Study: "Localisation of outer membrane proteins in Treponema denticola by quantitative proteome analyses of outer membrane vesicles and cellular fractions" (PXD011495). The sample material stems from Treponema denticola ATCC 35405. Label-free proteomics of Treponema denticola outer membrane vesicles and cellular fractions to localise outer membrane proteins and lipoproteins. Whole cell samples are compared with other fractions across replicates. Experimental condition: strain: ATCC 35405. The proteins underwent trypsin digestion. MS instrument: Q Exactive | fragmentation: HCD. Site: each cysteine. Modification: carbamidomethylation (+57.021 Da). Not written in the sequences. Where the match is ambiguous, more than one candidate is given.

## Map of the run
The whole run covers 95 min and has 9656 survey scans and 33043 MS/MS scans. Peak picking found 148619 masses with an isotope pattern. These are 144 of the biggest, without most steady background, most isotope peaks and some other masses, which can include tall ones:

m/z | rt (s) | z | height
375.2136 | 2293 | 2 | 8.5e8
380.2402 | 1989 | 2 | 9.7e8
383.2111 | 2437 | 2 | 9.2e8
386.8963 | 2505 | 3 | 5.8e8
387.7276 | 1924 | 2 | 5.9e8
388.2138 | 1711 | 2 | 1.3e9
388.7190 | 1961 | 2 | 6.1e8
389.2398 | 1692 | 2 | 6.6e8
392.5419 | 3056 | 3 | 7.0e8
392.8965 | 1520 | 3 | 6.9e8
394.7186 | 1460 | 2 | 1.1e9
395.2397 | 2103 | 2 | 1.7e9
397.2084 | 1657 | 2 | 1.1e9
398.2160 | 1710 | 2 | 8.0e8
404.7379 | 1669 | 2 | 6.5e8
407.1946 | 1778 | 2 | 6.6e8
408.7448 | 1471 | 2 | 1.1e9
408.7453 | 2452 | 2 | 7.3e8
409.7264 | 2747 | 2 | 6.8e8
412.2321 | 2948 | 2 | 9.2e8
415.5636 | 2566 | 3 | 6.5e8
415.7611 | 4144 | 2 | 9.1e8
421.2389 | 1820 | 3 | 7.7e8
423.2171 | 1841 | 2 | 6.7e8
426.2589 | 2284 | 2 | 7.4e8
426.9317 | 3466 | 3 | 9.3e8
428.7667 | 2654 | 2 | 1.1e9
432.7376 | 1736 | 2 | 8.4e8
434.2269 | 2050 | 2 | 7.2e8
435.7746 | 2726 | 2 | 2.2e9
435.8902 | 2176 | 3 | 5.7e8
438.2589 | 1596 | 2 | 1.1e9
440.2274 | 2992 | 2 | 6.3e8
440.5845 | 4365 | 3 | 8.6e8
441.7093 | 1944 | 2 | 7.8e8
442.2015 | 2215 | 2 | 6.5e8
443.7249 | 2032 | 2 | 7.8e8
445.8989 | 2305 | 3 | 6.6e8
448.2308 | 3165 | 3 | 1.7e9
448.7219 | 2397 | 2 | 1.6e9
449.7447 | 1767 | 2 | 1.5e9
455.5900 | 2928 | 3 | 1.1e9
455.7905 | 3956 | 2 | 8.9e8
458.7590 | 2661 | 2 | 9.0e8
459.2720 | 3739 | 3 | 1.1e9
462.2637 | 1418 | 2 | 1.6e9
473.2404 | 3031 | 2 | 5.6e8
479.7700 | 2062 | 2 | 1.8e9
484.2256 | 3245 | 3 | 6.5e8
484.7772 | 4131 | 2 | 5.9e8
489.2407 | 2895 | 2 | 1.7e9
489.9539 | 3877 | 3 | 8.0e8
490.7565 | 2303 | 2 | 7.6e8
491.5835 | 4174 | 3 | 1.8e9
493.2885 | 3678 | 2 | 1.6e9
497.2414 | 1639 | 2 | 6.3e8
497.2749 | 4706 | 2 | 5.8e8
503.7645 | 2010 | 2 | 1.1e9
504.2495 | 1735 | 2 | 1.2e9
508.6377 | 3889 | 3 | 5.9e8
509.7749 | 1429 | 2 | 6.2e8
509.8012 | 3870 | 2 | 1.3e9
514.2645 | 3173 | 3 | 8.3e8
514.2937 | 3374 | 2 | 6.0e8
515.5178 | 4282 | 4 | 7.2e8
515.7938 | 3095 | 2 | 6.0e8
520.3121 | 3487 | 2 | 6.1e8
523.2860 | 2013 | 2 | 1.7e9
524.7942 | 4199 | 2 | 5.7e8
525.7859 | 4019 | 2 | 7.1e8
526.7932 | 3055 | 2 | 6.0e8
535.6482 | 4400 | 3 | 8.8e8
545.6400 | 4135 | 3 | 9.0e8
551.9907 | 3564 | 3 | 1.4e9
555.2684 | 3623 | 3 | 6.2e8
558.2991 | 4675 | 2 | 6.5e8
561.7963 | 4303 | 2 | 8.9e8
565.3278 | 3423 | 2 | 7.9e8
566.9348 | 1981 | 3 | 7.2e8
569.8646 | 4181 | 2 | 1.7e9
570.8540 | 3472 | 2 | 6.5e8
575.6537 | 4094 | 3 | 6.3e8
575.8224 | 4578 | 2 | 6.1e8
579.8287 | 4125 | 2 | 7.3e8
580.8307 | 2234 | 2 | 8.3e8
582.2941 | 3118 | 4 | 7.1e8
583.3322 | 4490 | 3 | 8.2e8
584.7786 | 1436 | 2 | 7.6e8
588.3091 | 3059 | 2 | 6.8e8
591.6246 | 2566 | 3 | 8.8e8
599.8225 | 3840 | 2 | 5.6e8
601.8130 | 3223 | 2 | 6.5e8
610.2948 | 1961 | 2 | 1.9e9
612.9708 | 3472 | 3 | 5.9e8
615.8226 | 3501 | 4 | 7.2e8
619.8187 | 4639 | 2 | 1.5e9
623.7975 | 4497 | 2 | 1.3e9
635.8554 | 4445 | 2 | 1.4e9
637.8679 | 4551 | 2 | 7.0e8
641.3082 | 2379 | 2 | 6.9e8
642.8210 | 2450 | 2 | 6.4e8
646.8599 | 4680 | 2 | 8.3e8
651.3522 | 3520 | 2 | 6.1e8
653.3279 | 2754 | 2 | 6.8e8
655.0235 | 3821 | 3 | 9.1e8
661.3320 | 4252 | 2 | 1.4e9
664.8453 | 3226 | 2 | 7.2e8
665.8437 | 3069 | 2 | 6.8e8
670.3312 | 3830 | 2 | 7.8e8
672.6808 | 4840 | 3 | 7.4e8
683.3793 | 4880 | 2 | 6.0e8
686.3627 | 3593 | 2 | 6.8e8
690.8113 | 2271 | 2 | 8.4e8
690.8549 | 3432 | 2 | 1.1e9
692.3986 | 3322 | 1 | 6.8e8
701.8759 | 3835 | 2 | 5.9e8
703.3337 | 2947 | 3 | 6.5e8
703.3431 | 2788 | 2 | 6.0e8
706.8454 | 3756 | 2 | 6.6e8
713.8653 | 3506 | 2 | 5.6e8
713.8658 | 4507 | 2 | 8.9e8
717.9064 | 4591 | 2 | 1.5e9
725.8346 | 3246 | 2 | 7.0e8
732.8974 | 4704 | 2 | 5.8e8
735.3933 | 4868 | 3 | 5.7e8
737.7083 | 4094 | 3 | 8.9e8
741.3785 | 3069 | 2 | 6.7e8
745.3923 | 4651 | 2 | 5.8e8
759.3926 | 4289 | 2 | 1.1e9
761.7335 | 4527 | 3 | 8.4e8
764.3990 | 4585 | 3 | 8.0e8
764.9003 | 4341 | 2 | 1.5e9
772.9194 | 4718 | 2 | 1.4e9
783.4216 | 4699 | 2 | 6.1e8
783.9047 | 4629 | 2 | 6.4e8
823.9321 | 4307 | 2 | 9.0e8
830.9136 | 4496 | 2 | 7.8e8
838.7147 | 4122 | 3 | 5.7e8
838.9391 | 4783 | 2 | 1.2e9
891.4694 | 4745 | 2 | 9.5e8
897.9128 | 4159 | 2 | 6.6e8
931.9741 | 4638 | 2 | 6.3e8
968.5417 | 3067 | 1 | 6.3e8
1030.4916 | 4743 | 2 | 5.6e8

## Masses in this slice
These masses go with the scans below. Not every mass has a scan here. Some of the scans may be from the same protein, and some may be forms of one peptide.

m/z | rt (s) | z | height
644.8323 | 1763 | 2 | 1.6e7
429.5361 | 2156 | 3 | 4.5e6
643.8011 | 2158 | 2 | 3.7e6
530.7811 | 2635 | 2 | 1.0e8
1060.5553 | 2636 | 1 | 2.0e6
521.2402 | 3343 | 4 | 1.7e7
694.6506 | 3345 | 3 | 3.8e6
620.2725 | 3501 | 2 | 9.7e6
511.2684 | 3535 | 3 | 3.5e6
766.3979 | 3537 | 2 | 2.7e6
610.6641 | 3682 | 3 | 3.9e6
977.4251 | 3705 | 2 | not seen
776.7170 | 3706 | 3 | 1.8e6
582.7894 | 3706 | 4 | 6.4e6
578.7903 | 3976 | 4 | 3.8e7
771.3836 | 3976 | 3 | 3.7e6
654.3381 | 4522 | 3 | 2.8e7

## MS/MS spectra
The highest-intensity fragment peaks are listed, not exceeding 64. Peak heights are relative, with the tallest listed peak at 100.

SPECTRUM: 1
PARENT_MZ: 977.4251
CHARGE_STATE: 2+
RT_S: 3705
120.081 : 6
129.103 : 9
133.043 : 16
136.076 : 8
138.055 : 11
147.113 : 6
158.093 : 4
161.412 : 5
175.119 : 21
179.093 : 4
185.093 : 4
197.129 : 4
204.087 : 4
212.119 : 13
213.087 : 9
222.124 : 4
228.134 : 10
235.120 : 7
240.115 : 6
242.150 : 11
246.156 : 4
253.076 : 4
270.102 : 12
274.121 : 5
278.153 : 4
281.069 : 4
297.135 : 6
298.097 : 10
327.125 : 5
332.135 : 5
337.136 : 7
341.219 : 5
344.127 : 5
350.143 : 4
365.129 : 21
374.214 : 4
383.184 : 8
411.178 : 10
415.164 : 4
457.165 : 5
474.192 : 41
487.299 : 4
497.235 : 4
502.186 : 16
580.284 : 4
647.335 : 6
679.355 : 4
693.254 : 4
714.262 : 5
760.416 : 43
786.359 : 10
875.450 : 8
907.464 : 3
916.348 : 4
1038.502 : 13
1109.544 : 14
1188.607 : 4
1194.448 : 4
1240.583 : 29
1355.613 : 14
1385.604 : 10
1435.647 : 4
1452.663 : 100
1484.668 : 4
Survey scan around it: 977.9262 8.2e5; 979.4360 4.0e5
What each peak is:
175.119  y1
246.156  y2
374.214  y3
487.299  y4
647.335  y5
760.416  y6
875.450  y7
1038.502  y8
1109.544  y9
1240.583  y10
1355.613  y11
1452.663  y12
365.129  b3
502.186  b4
714.262  b6
916.348  b8
1194.448  b10
158.093  y1-NH3
1435.647  y12-NH3
786.359  y13-H2O++
337.136  a3
474.192  a4
185.093  internal PD-CO
213.087  internal PD
235.120  internal HP
242.150  internal IQ
270.102  internal CH-CO
274.121  internal LC
298.097  internal CH
344.127  internal PDM
415.164  internal PDMA
693.254  internal PDMAYD
120.081  imm. F
133.043  imm. C(cam)
136.076  imm. Y
Ranking:
  FGCHPDMAYDLCIQAR	confident
Protein: ornithine decarboxylase (TDE_1109, Q73NP3)

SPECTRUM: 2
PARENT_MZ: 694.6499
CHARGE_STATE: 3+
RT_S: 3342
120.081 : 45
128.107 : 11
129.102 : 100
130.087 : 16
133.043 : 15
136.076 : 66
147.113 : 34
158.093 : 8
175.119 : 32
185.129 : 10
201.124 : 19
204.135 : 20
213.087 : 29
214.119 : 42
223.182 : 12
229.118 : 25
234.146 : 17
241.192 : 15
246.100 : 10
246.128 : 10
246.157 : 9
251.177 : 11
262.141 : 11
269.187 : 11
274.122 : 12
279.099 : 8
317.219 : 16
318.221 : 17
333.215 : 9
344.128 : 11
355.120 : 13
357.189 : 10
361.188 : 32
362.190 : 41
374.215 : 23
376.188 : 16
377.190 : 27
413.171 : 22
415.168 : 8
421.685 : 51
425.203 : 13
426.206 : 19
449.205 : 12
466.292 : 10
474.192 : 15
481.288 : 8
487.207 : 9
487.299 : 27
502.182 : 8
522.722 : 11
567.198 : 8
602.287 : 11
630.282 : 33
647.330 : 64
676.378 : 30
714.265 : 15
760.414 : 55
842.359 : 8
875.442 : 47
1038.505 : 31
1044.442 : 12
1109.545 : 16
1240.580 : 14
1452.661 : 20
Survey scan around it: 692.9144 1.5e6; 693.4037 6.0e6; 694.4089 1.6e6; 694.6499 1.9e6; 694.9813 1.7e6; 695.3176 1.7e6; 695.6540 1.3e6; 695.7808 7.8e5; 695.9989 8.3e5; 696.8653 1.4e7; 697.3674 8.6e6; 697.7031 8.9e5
Against scan 1, the neutral mass is about 128.09 Da heavier. Recurring here: scan 1's y4, y5, y6, y7, y8, y9, y10 and y12. Shifted by that mass: scan 1's b4 to 630.282 (b5 here), b6 to 842.359 (b7 here), b8 to 1044.442 (b9 here).
What each peak is:
175.119  y1
246.157  y2
374.215  y3
487.299  y4
647.330  y5
760.414  y6
875.442  y7
1038.505  y8
1109.545  y9
1240.580  y10
1452.661  y12
630.282  b5
842.359  b7
421.685  b7++
487.207  b8++
1044.442  b9
522.722  b9++
158.093  y1-NH3
357.189  y3-NH3
413.171  b7-NH3++
602.287  a5
201.124  internal DL-CO
213.087  internal PD
229.118  internal DL
246.128  internal LC-CO
274.122  internal LC
279.099  internal YD
344.128  internal PDM
355.120  internal GCH
415.168  internal PDMA
120.081  imm. F
133.043  imm. C(cam)
136.076  imm. Y
Ranking:
  KFGCHPDMAYDLCIQAR	confident
Protein: ornithine decarboxylase (TDE_1109, Q73NP3)

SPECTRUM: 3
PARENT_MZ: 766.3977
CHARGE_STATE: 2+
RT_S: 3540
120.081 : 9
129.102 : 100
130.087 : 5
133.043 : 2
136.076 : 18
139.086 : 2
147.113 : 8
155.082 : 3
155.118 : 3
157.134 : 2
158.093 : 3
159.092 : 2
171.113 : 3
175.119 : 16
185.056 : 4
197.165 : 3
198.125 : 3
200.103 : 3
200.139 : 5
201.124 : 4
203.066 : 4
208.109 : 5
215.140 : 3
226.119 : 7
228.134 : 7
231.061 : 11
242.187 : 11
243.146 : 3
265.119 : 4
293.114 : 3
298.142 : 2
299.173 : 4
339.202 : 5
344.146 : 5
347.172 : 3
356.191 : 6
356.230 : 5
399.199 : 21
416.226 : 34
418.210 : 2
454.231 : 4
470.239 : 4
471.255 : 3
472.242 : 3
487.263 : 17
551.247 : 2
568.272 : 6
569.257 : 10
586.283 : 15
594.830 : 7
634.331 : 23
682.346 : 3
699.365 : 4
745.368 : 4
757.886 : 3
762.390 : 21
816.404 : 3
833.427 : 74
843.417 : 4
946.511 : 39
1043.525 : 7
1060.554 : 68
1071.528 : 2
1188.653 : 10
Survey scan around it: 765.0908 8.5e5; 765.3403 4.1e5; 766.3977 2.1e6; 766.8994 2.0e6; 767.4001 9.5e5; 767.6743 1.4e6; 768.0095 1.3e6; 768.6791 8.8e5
What each peak is:
175.119  y1
416.226  y4
487.263  y5
634.331  y6
762.390  y7
833.427  y8
946.511  y9
1060.554  y10
1188.653  y11
594.830  y11++
231.061  b2
344.146  b3
472.242  b4
586.283  b5
699.365  b6
158.093  y1-NH3
399.199  y4-NH3
470.239  y5-NH3
745.368  y7-NH3
816.404  y8-NH3
1043.525  y10-NH3
454.231  b4-H2O
568.272  b5-H2O
569.257  b5-NH3
682.346  b6-NH3
203.066  a2
757.886  precursor-NH3++
155.082  internal PG
200.103  internal AQ
200.139  internal NI-CO
226.119  internal APG
228.134  internal NI
242.187  internal LK
243.146  internal KN
299.173  internal NIA
347.172  internal AQF
356.230  internal LKN
418.210  internal AQFA
471.255  internal DLKN
120.081  imm. F
Ranking:
  DDLKNIAQFAPGSR	confident
Protein: ornithine decarboxylase (TDE_1109, Q73NP3)

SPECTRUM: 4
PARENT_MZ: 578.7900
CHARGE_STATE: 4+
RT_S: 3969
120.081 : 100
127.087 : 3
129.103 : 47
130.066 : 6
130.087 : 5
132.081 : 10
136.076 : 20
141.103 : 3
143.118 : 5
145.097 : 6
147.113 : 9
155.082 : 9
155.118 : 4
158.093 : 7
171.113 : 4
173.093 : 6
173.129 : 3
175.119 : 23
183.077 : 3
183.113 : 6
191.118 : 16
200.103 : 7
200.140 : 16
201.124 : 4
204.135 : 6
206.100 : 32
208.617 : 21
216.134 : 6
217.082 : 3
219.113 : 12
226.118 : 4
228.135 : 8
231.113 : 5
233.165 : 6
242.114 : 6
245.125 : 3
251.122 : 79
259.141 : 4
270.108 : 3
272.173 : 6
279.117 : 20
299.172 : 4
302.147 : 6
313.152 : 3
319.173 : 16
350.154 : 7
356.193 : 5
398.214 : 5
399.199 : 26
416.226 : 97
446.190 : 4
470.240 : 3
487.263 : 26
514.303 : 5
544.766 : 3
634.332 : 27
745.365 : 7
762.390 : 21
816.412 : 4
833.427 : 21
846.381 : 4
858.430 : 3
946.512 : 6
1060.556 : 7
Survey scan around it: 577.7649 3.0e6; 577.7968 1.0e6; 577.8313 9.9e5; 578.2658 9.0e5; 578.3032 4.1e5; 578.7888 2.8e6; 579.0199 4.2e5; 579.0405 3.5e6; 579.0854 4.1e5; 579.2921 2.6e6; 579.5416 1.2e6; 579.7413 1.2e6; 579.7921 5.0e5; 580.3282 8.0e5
Against scan 3, this peptide measures about 780.35 Da heavier. Shared peaks include that scan's y1, y4, y5, y6, y7, y8, y9 and y10.
What each peak is:
175.119  y1
319.173  y3
416.226  y4
208.617  y4++
487.263  y5
634.332  y6
762.390  y7
833.427  y8
946.512  y9
1060.556  y10
279.117  b2
350.154  b3
158.093  y1-NH3
245.125  y2-NH3
302.147  y3-NH3
398.214  y4-H2O
399.199  y4-NH3
200.103  y4-NH3++
470.240  y5-NH3
745.365  y7-NH3
251.122  a2
127.087  internal PG-CO
145.097  internal AT-CO
155.082  internal PG
173.093  internal AT
191.118  internal FA-CO
200.140  internal NI-CO
216.134  internal SK
217.082  internal TD
219.113  internal FA
226.118  internal APG
228.135  internal NI
242.114  internal PGS
299.172  internal NIA
313.152  internal APGS
446.190  internal DSKD
120.081  imm. F
Ranking:
  MFATDSKDDLKNIAQFAPGSR	confident
Protein: ornithine decarboxylase (TDE_1109, Q73NP3)

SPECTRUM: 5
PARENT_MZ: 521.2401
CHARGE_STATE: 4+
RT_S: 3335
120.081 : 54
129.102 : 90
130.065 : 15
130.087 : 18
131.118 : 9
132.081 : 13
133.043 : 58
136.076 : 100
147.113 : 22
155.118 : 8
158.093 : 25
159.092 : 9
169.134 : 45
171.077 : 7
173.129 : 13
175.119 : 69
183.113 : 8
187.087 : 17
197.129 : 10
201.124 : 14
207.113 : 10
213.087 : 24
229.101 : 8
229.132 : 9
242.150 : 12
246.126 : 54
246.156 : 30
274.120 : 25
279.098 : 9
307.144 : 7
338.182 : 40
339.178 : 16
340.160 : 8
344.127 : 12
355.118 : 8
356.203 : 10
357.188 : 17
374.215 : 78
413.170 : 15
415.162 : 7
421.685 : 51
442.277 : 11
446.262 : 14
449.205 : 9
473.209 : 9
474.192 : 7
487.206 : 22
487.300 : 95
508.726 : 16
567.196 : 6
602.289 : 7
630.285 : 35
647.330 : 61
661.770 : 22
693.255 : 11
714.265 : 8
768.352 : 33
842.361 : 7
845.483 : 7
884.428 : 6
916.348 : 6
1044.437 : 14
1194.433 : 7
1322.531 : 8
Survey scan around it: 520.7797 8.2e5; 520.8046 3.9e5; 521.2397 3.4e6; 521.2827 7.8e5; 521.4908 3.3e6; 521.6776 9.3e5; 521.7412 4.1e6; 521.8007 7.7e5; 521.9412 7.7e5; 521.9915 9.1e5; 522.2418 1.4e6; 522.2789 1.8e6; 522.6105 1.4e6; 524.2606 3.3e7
The same neutral mass as scan 2, in a different charge state and at about the same time. The peaks in common include scan 2's b7++, b8++, b9, y1, y2, y3, y4 and y5.
What each peak is:
175.119  y1
246.156  y2
374.215  y3
487.300  y4
647.330  y5
630.285  b5
842.361  b7
421.685  b7++
487.206  b8++
1044.437  b9
1322.531  b11
661.770  b11++
158.093  y1-NH3
229.132  y2-NH3
356.203  y3-H2O
357.188  y3-NH3
413.170  b7-NH3++
602.289  a5
213.087  internal PD
242.150  internal IQ
246.126  internal LC-CO
274.120  internal LC
279.098  internal YD
344.127  internal PDM
355.118  internal GCH
415.162  internal PDMA
693.255  internal PDMAYD
120.081  imm. F
133.043  imm. C(cam)
136.076  imm. Y
Ranking:
  KFGCHPDMAYDLCIQAR	confident
Protein: ornithine decarboxylase (TDE_1109, Q73NP3)

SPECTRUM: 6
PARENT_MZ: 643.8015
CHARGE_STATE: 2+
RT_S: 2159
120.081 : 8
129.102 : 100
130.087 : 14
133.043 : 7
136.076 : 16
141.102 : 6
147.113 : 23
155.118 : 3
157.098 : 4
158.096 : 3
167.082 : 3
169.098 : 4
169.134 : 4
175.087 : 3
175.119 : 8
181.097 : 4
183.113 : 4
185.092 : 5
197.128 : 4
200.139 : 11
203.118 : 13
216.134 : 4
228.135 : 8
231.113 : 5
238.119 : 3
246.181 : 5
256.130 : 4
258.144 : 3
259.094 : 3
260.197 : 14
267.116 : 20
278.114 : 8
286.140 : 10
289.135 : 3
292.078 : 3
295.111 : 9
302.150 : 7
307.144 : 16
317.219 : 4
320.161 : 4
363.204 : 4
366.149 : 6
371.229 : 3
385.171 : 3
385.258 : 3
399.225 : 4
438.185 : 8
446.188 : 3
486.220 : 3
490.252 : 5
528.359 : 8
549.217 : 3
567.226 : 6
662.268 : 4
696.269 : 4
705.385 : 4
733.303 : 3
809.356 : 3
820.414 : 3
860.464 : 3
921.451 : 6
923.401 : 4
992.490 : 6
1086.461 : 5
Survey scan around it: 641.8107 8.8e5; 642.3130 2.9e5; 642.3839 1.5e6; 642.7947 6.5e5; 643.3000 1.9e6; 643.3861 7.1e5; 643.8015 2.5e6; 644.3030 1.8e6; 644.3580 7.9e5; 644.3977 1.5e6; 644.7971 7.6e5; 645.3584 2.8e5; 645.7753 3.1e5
What each peak is:
147.113  y1
260.197  y2
490.252  y4
705.385  y6
820.414  y7
921.451  y8
992.490  y9
295.111  b2
366.149  b3
129.102  y1-H2O
130.087  y1-NH3
231.113  b2-CH4SO
302.150  b3-CH4SO
267.116  a2
320.161  internal FAT
446.188  internal DSKD
120.081  imm. F
Ranking:
  M[Oxidation]FATDSKDDLK	confident
Protein: ornithine decarboxylase (TDE_1109, Q73NP3)
Probable co-eluting peptide: AKYNLEEMCK, charge 2, m/z 643.30; its peaks: b2 200.139, y2 307.144, b3 363.204, y3 438.185, y4 567.226, y5 696.269, y6 809.356, y7 923.401, y8 1086.461

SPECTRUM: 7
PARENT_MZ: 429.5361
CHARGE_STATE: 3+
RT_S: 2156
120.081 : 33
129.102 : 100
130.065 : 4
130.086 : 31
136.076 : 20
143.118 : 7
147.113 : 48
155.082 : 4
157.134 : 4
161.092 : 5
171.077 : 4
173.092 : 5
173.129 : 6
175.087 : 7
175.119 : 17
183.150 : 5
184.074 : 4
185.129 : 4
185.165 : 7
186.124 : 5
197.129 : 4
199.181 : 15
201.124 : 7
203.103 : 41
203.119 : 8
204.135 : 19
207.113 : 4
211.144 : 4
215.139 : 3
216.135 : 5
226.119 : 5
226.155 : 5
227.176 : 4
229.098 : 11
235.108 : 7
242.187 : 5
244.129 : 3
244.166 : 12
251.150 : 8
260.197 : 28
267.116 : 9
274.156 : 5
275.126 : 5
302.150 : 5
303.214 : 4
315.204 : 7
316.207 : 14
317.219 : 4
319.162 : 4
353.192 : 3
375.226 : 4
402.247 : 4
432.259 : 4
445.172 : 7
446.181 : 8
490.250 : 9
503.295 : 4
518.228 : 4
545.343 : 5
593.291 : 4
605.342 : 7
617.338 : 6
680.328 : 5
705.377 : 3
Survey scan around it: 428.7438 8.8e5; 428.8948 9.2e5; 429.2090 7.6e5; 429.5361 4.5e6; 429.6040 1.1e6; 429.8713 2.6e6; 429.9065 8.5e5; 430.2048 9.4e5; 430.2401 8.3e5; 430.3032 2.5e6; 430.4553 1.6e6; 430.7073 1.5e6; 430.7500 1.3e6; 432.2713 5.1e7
Same neutral mass as scan 6, at another charge and at about the same time. Shared peaks include scan 6's y1, y2, y4 and y6.
What each peak is:
147.113  y1
260.197  y2
375.226  y3
490.250  y4
705.377  y6
353.192  y6++
129.102  y1-H2O
130.086  y1-NH3
242.187  y2-H2O
302.150  b3-CH4SO
518.228  b5-CH4SO
267.116  a2
120.081  imm. F
Ranking:
  M[Oxidation]FATDSKDDLK	confident
Protein: ornithine decarboxylase (TDE_1109, Q73NP3)

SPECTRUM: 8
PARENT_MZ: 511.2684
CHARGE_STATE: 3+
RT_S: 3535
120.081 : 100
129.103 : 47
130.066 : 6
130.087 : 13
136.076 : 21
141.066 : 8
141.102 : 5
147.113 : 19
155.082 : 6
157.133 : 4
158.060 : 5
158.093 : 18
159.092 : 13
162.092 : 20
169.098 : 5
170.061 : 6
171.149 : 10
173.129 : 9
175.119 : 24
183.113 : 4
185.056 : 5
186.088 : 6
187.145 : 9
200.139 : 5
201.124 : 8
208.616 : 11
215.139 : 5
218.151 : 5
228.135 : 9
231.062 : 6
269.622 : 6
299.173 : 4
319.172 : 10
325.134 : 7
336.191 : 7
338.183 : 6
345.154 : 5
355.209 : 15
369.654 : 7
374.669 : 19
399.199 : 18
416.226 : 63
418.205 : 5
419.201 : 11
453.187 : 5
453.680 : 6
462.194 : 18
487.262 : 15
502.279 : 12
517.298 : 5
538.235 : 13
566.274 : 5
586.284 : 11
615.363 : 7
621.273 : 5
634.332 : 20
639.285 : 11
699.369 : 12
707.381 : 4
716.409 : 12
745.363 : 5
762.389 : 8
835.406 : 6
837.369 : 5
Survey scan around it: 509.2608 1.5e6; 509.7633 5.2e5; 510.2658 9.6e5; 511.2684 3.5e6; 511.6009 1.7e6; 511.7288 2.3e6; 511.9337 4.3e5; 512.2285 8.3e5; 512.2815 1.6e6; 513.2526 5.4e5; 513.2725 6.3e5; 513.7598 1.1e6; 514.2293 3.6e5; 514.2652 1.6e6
The same neutral mass as scan 3, at another charge and at about the same time. Recurring here: that scan's b2, b5, b6, y1, y4, y5, y6 and y7.
What each peak is:
175.119  y1
319.172  y3
416.226  y4
208.616  y4++
487.262  y5
634.332  y6
762.389  y7
231.062  b2
586.284  b5
699.369  b6
158.093  y1-NH3
399.199  y4-NH3
745.363  y7-NH3
141.102  internal AP-CO
155.082  internal PG
169.098  internal AP
200.139  internal NI-CO
228.135  internal NI
299.173  internal NIA
120.081  imm. F
Ranking:
  DDLKNIAQFAPGSR	confident
Protein: ornithine decarboxylase (TDE_1109, Q73NP3)

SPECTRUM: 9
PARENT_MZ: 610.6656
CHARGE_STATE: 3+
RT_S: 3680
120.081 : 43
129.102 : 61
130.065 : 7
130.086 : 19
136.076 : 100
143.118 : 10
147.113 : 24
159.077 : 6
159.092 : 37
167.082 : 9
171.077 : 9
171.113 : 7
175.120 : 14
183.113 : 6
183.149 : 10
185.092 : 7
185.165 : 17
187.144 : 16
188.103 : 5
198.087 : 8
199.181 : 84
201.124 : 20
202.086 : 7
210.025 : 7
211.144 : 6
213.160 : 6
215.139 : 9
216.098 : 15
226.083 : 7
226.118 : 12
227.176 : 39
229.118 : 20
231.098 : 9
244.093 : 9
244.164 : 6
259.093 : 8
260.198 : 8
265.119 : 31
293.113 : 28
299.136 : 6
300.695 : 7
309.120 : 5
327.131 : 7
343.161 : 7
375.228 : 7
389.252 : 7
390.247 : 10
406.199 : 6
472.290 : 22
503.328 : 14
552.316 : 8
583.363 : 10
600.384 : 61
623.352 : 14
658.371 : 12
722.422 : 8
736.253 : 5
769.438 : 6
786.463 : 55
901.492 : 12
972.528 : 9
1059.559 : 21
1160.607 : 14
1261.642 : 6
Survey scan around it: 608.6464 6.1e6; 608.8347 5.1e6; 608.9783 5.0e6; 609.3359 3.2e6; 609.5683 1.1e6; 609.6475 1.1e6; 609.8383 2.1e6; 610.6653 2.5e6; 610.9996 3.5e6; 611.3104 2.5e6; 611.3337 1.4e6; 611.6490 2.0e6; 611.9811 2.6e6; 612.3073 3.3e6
What each peak is:
147.113  y1
390.247  y3
503.328  y4
600.384  y5
300.695  y5++
786.463  y6
901.492  y7
972.528  y8
1059.559  y9
1160.607  y10
227.176  b2
129.102  y1-H2O
130.086  y1-NH3
583.363  y5-NH3
769.438  y6-NH3
199.181  a2
343.161  internal VEN
159.092  imm. W
Ranking:
  ILVENTTSADWPLSRK	confident
Protein: ornithine decarboxylase (TDE_1109, Q73NP3)

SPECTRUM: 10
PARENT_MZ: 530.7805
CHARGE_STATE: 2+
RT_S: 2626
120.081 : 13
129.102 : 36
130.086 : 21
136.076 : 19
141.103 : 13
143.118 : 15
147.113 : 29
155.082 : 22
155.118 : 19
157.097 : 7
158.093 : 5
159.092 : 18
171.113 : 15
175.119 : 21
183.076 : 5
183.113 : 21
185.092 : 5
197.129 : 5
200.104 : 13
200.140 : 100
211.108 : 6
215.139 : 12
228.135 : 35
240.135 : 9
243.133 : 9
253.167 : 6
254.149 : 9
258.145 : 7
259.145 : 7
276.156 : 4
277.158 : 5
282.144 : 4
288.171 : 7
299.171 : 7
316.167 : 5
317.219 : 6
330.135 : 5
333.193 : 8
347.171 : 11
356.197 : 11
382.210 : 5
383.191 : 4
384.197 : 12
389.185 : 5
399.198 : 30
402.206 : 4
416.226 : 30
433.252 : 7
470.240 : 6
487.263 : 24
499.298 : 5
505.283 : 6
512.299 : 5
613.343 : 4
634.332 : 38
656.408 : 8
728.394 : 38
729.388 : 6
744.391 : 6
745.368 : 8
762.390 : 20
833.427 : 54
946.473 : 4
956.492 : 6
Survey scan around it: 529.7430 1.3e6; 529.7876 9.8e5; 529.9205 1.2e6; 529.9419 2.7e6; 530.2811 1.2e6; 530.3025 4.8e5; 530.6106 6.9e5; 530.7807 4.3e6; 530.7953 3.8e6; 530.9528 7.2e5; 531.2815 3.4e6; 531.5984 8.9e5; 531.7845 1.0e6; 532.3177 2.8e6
Compared with scan 3, this peptide measures about 471.23 Da lighter. Recurring here: scan 3's y1, y4, y5, y6, y7 and y8. Moved by the same mass: that scan's b6 to 228.135 (b2 here).
What each peak is:
175.119  y1
416.226  y4
487.263  y5
634.332  y6
762.390  y7
833.427  y8
228.135  b2
299.171  b3
158.093  y1-NH3
399.198  y4-NH3
470.240  y5-NH3
745.368  y7-NH3
211.108  b2-NH3
282.144  b3-NH3
200.140  a2
155.082  internal PG
200.104  internal AQ
316.167  internal FAP
347.171  internal AQF
120.081  imm. F
Ranking:
  NIAQFAPGSR	confident
Protein: ornithine decarboxylase (TDE_1109, Q73NP3)

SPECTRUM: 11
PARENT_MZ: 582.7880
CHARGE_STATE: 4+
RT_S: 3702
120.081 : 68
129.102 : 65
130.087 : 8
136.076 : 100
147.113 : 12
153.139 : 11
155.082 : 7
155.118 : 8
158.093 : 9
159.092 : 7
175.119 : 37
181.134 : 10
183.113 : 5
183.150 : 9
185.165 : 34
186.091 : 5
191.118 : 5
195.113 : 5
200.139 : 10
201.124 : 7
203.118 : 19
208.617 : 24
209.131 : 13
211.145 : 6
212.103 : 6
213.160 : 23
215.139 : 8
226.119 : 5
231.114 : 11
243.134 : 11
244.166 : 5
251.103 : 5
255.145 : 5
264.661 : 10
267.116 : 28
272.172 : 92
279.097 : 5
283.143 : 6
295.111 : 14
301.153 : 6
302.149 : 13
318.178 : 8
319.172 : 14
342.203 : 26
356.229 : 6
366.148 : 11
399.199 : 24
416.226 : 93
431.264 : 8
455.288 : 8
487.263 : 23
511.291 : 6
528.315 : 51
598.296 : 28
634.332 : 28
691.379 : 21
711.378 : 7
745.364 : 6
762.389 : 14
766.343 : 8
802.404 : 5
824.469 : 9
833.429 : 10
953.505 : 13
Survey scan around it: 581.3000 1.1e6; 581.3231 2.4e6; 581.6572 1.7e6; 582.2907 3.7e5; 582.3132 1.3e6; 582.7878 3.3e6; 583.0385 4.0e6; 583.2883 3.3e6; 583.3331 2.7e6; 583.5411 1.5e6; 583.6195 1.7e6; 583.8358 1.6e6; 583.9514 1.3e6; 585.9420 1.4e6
Against scan 4, this peptide measures about 15.99 Da heavier. The peaks in common include that scan's y1, y3, y4, y4++, y5, y6, y7 and y8. Moved by the same mass: scan 4's b2 to 295.111, b3 to 366.148.
What each peak is:
175.119  y1
319.172  y3
416.226  y4
208.617  y4++
487.263  y5
634.332  y6
762.389  y7
833.429  y8
295.111  b2
366.148  b3
158.093  y1-NH3
302.149  y3-NH3
399.199  y4-NH3
745.364  y7-NH3
231.114  b2-CH4SO
267.116  a2
226.119  internal APG
356.229  internal LKN
120.081  imm. F
Ranking:
  M[Oxidation]FATDSKDDLKNIAQFAPGSR	probable
Protein: ornithine decarboxylase (TDE_1109, Q73NP3)
Probable co-eluting peptide: VIELIPNDPR, charge 2, m/z 583.33; its peaks: b2 213.160, y2 272.172, b3 342.203, b4 455.288, y5 598.296, y6 711.378, y7 824.469, y8 953.505

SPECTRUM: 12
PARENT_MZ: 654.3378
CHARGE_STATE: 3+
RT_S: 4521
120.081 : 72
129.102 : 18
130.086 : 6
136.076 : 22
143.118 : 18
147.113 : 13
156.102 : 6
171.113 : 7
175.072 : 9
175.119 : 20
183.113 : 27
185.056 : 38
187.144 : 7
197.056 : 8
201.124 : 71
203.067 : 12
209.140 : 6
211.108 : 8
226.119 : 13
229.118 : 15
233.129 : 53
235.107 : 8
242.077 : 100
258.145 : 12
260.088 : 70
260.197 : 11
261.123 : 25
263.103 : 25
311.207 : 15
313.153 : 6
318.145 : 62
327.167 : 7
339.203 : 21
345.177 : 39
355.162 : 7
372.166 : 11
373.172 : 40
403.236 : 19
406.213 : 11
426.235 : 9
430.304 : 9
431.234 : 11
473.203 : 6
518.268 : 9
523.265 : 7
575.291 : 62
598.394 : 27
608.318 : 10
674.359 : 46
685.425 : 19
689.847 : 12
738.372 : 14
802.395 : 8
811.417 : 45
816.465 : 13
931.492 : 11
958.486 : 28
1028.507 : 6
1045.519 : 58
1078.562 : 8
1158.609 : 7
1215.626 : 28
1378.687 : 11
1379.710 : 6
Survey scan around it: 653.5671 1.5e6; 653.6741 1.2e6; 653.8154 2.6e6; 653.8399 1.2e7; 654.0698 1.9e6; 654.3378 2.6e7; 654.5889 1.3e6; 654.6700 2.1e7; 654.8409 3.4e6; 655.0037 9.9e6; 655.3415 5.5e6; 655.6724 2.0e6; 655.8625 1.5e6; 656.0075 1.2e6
What each peak is:
175.119  y1
431.234  y3
518.268  y4
575.291  y5
674.359  y6
811.417  y7
406.213  y7++
958.486  y8
1045.519  y9
523.265  y9++
1158.609  y10
1215.626  y11
608.318  y11++
1378.687  y12
689.847  y12++
738.372  y13++
203.067  b2
260.088  b3
373.172  b4
185.056  b2-H2O
242.077  b3-H2O
355.162  b4-H2O
175.072  a2
345.177  a4
143.118  internal GL-CO
171.113  internal GL
183.113  internal IS-H2O
201.124  internal IS
233.129  internal PY-CO
235.107  internal SF
258.145  internal SGL
261.123  internal PY
318.145  internal PYG
372.166  internal SFH
120.081  imm. F
136.076  imm. Y
Ranking:
  DSGLIPYGISFHVGSQQR	confident
Protein: ornithine decarboxylase (TDE_1109, Q73NP3)

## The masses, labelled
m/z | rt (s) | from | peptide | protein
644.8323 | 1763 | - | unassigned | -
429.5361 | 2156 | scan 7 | M[Oxidation]FATDSKDDLK | ornithine decarboxylase (Q73NP3)
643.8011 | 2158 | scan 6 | M[Oxidation]FATDSKDDLK | ornithine decarboxylase (Q73NP3)
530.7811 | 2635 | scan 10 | NIAQFAPGSR | ornithine decarboxylase (Q73NP3)
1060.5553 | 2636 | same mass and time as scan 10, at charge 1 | NIAQFAPGSR | ornithine decarboxylase (Q73NP3)
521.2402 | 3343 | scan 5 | KFGCHPDMAYDLCIQAR | ornithine decarboxylase (Q73NP3)
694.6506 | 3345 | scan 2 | KFGCHPDMAYDLCIQAR | ornithine decarboxylase (Q73NP3)
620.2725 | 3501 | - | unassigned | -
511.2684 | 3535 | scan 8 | DDLKNIAQFAPGSR | ornithine decarboxylase (Q73NP3)
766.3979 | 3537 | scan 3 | DDLKNIAQFAPGSR | ornithine decarboxylase (Q73NP3)
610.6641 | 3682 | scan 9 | ILVENTTSADWPLSRK | ornithine decarboxylase (Q73NP3)
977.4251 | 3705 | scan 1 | FGCHPDMAYDLCIQAR | ornithine decarboxylase (Q73NP3)
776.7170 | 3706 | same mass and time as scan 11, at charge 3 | M[Oxidation]FATDSKDDLKNIAQFAPGSR | ornithine decarboxylase (Q73NP3)
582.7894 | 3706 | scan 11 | M[Oxidation]FATDSKDDLKNIAQFAPGSR | ornithine decarboxylase (Q73NP3)
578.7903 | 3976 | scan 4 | MFATDSKDDLKNIAQFAPGSR | ornithine decarboxylase (Q73NP3)
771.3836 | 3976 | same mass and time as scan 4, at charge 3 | MFATDSKDDLKNIAQFAPGSR | ornithine decarboxylase (Q73NP3)
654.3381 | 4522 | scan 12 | DSGLIPYGISFHVGSQQR | ornithine decarboxylase (Q73NP3)

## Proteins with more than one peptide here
- Scans 1, 2, 3, 4, 5, 6, 7, 8, 9, 10, 11 and 12: 8 peptides of ornithine decarboxylase (TDE_1109, Q73NP3). These scans cover residues 116-136 and 141-190 of its 389 residues.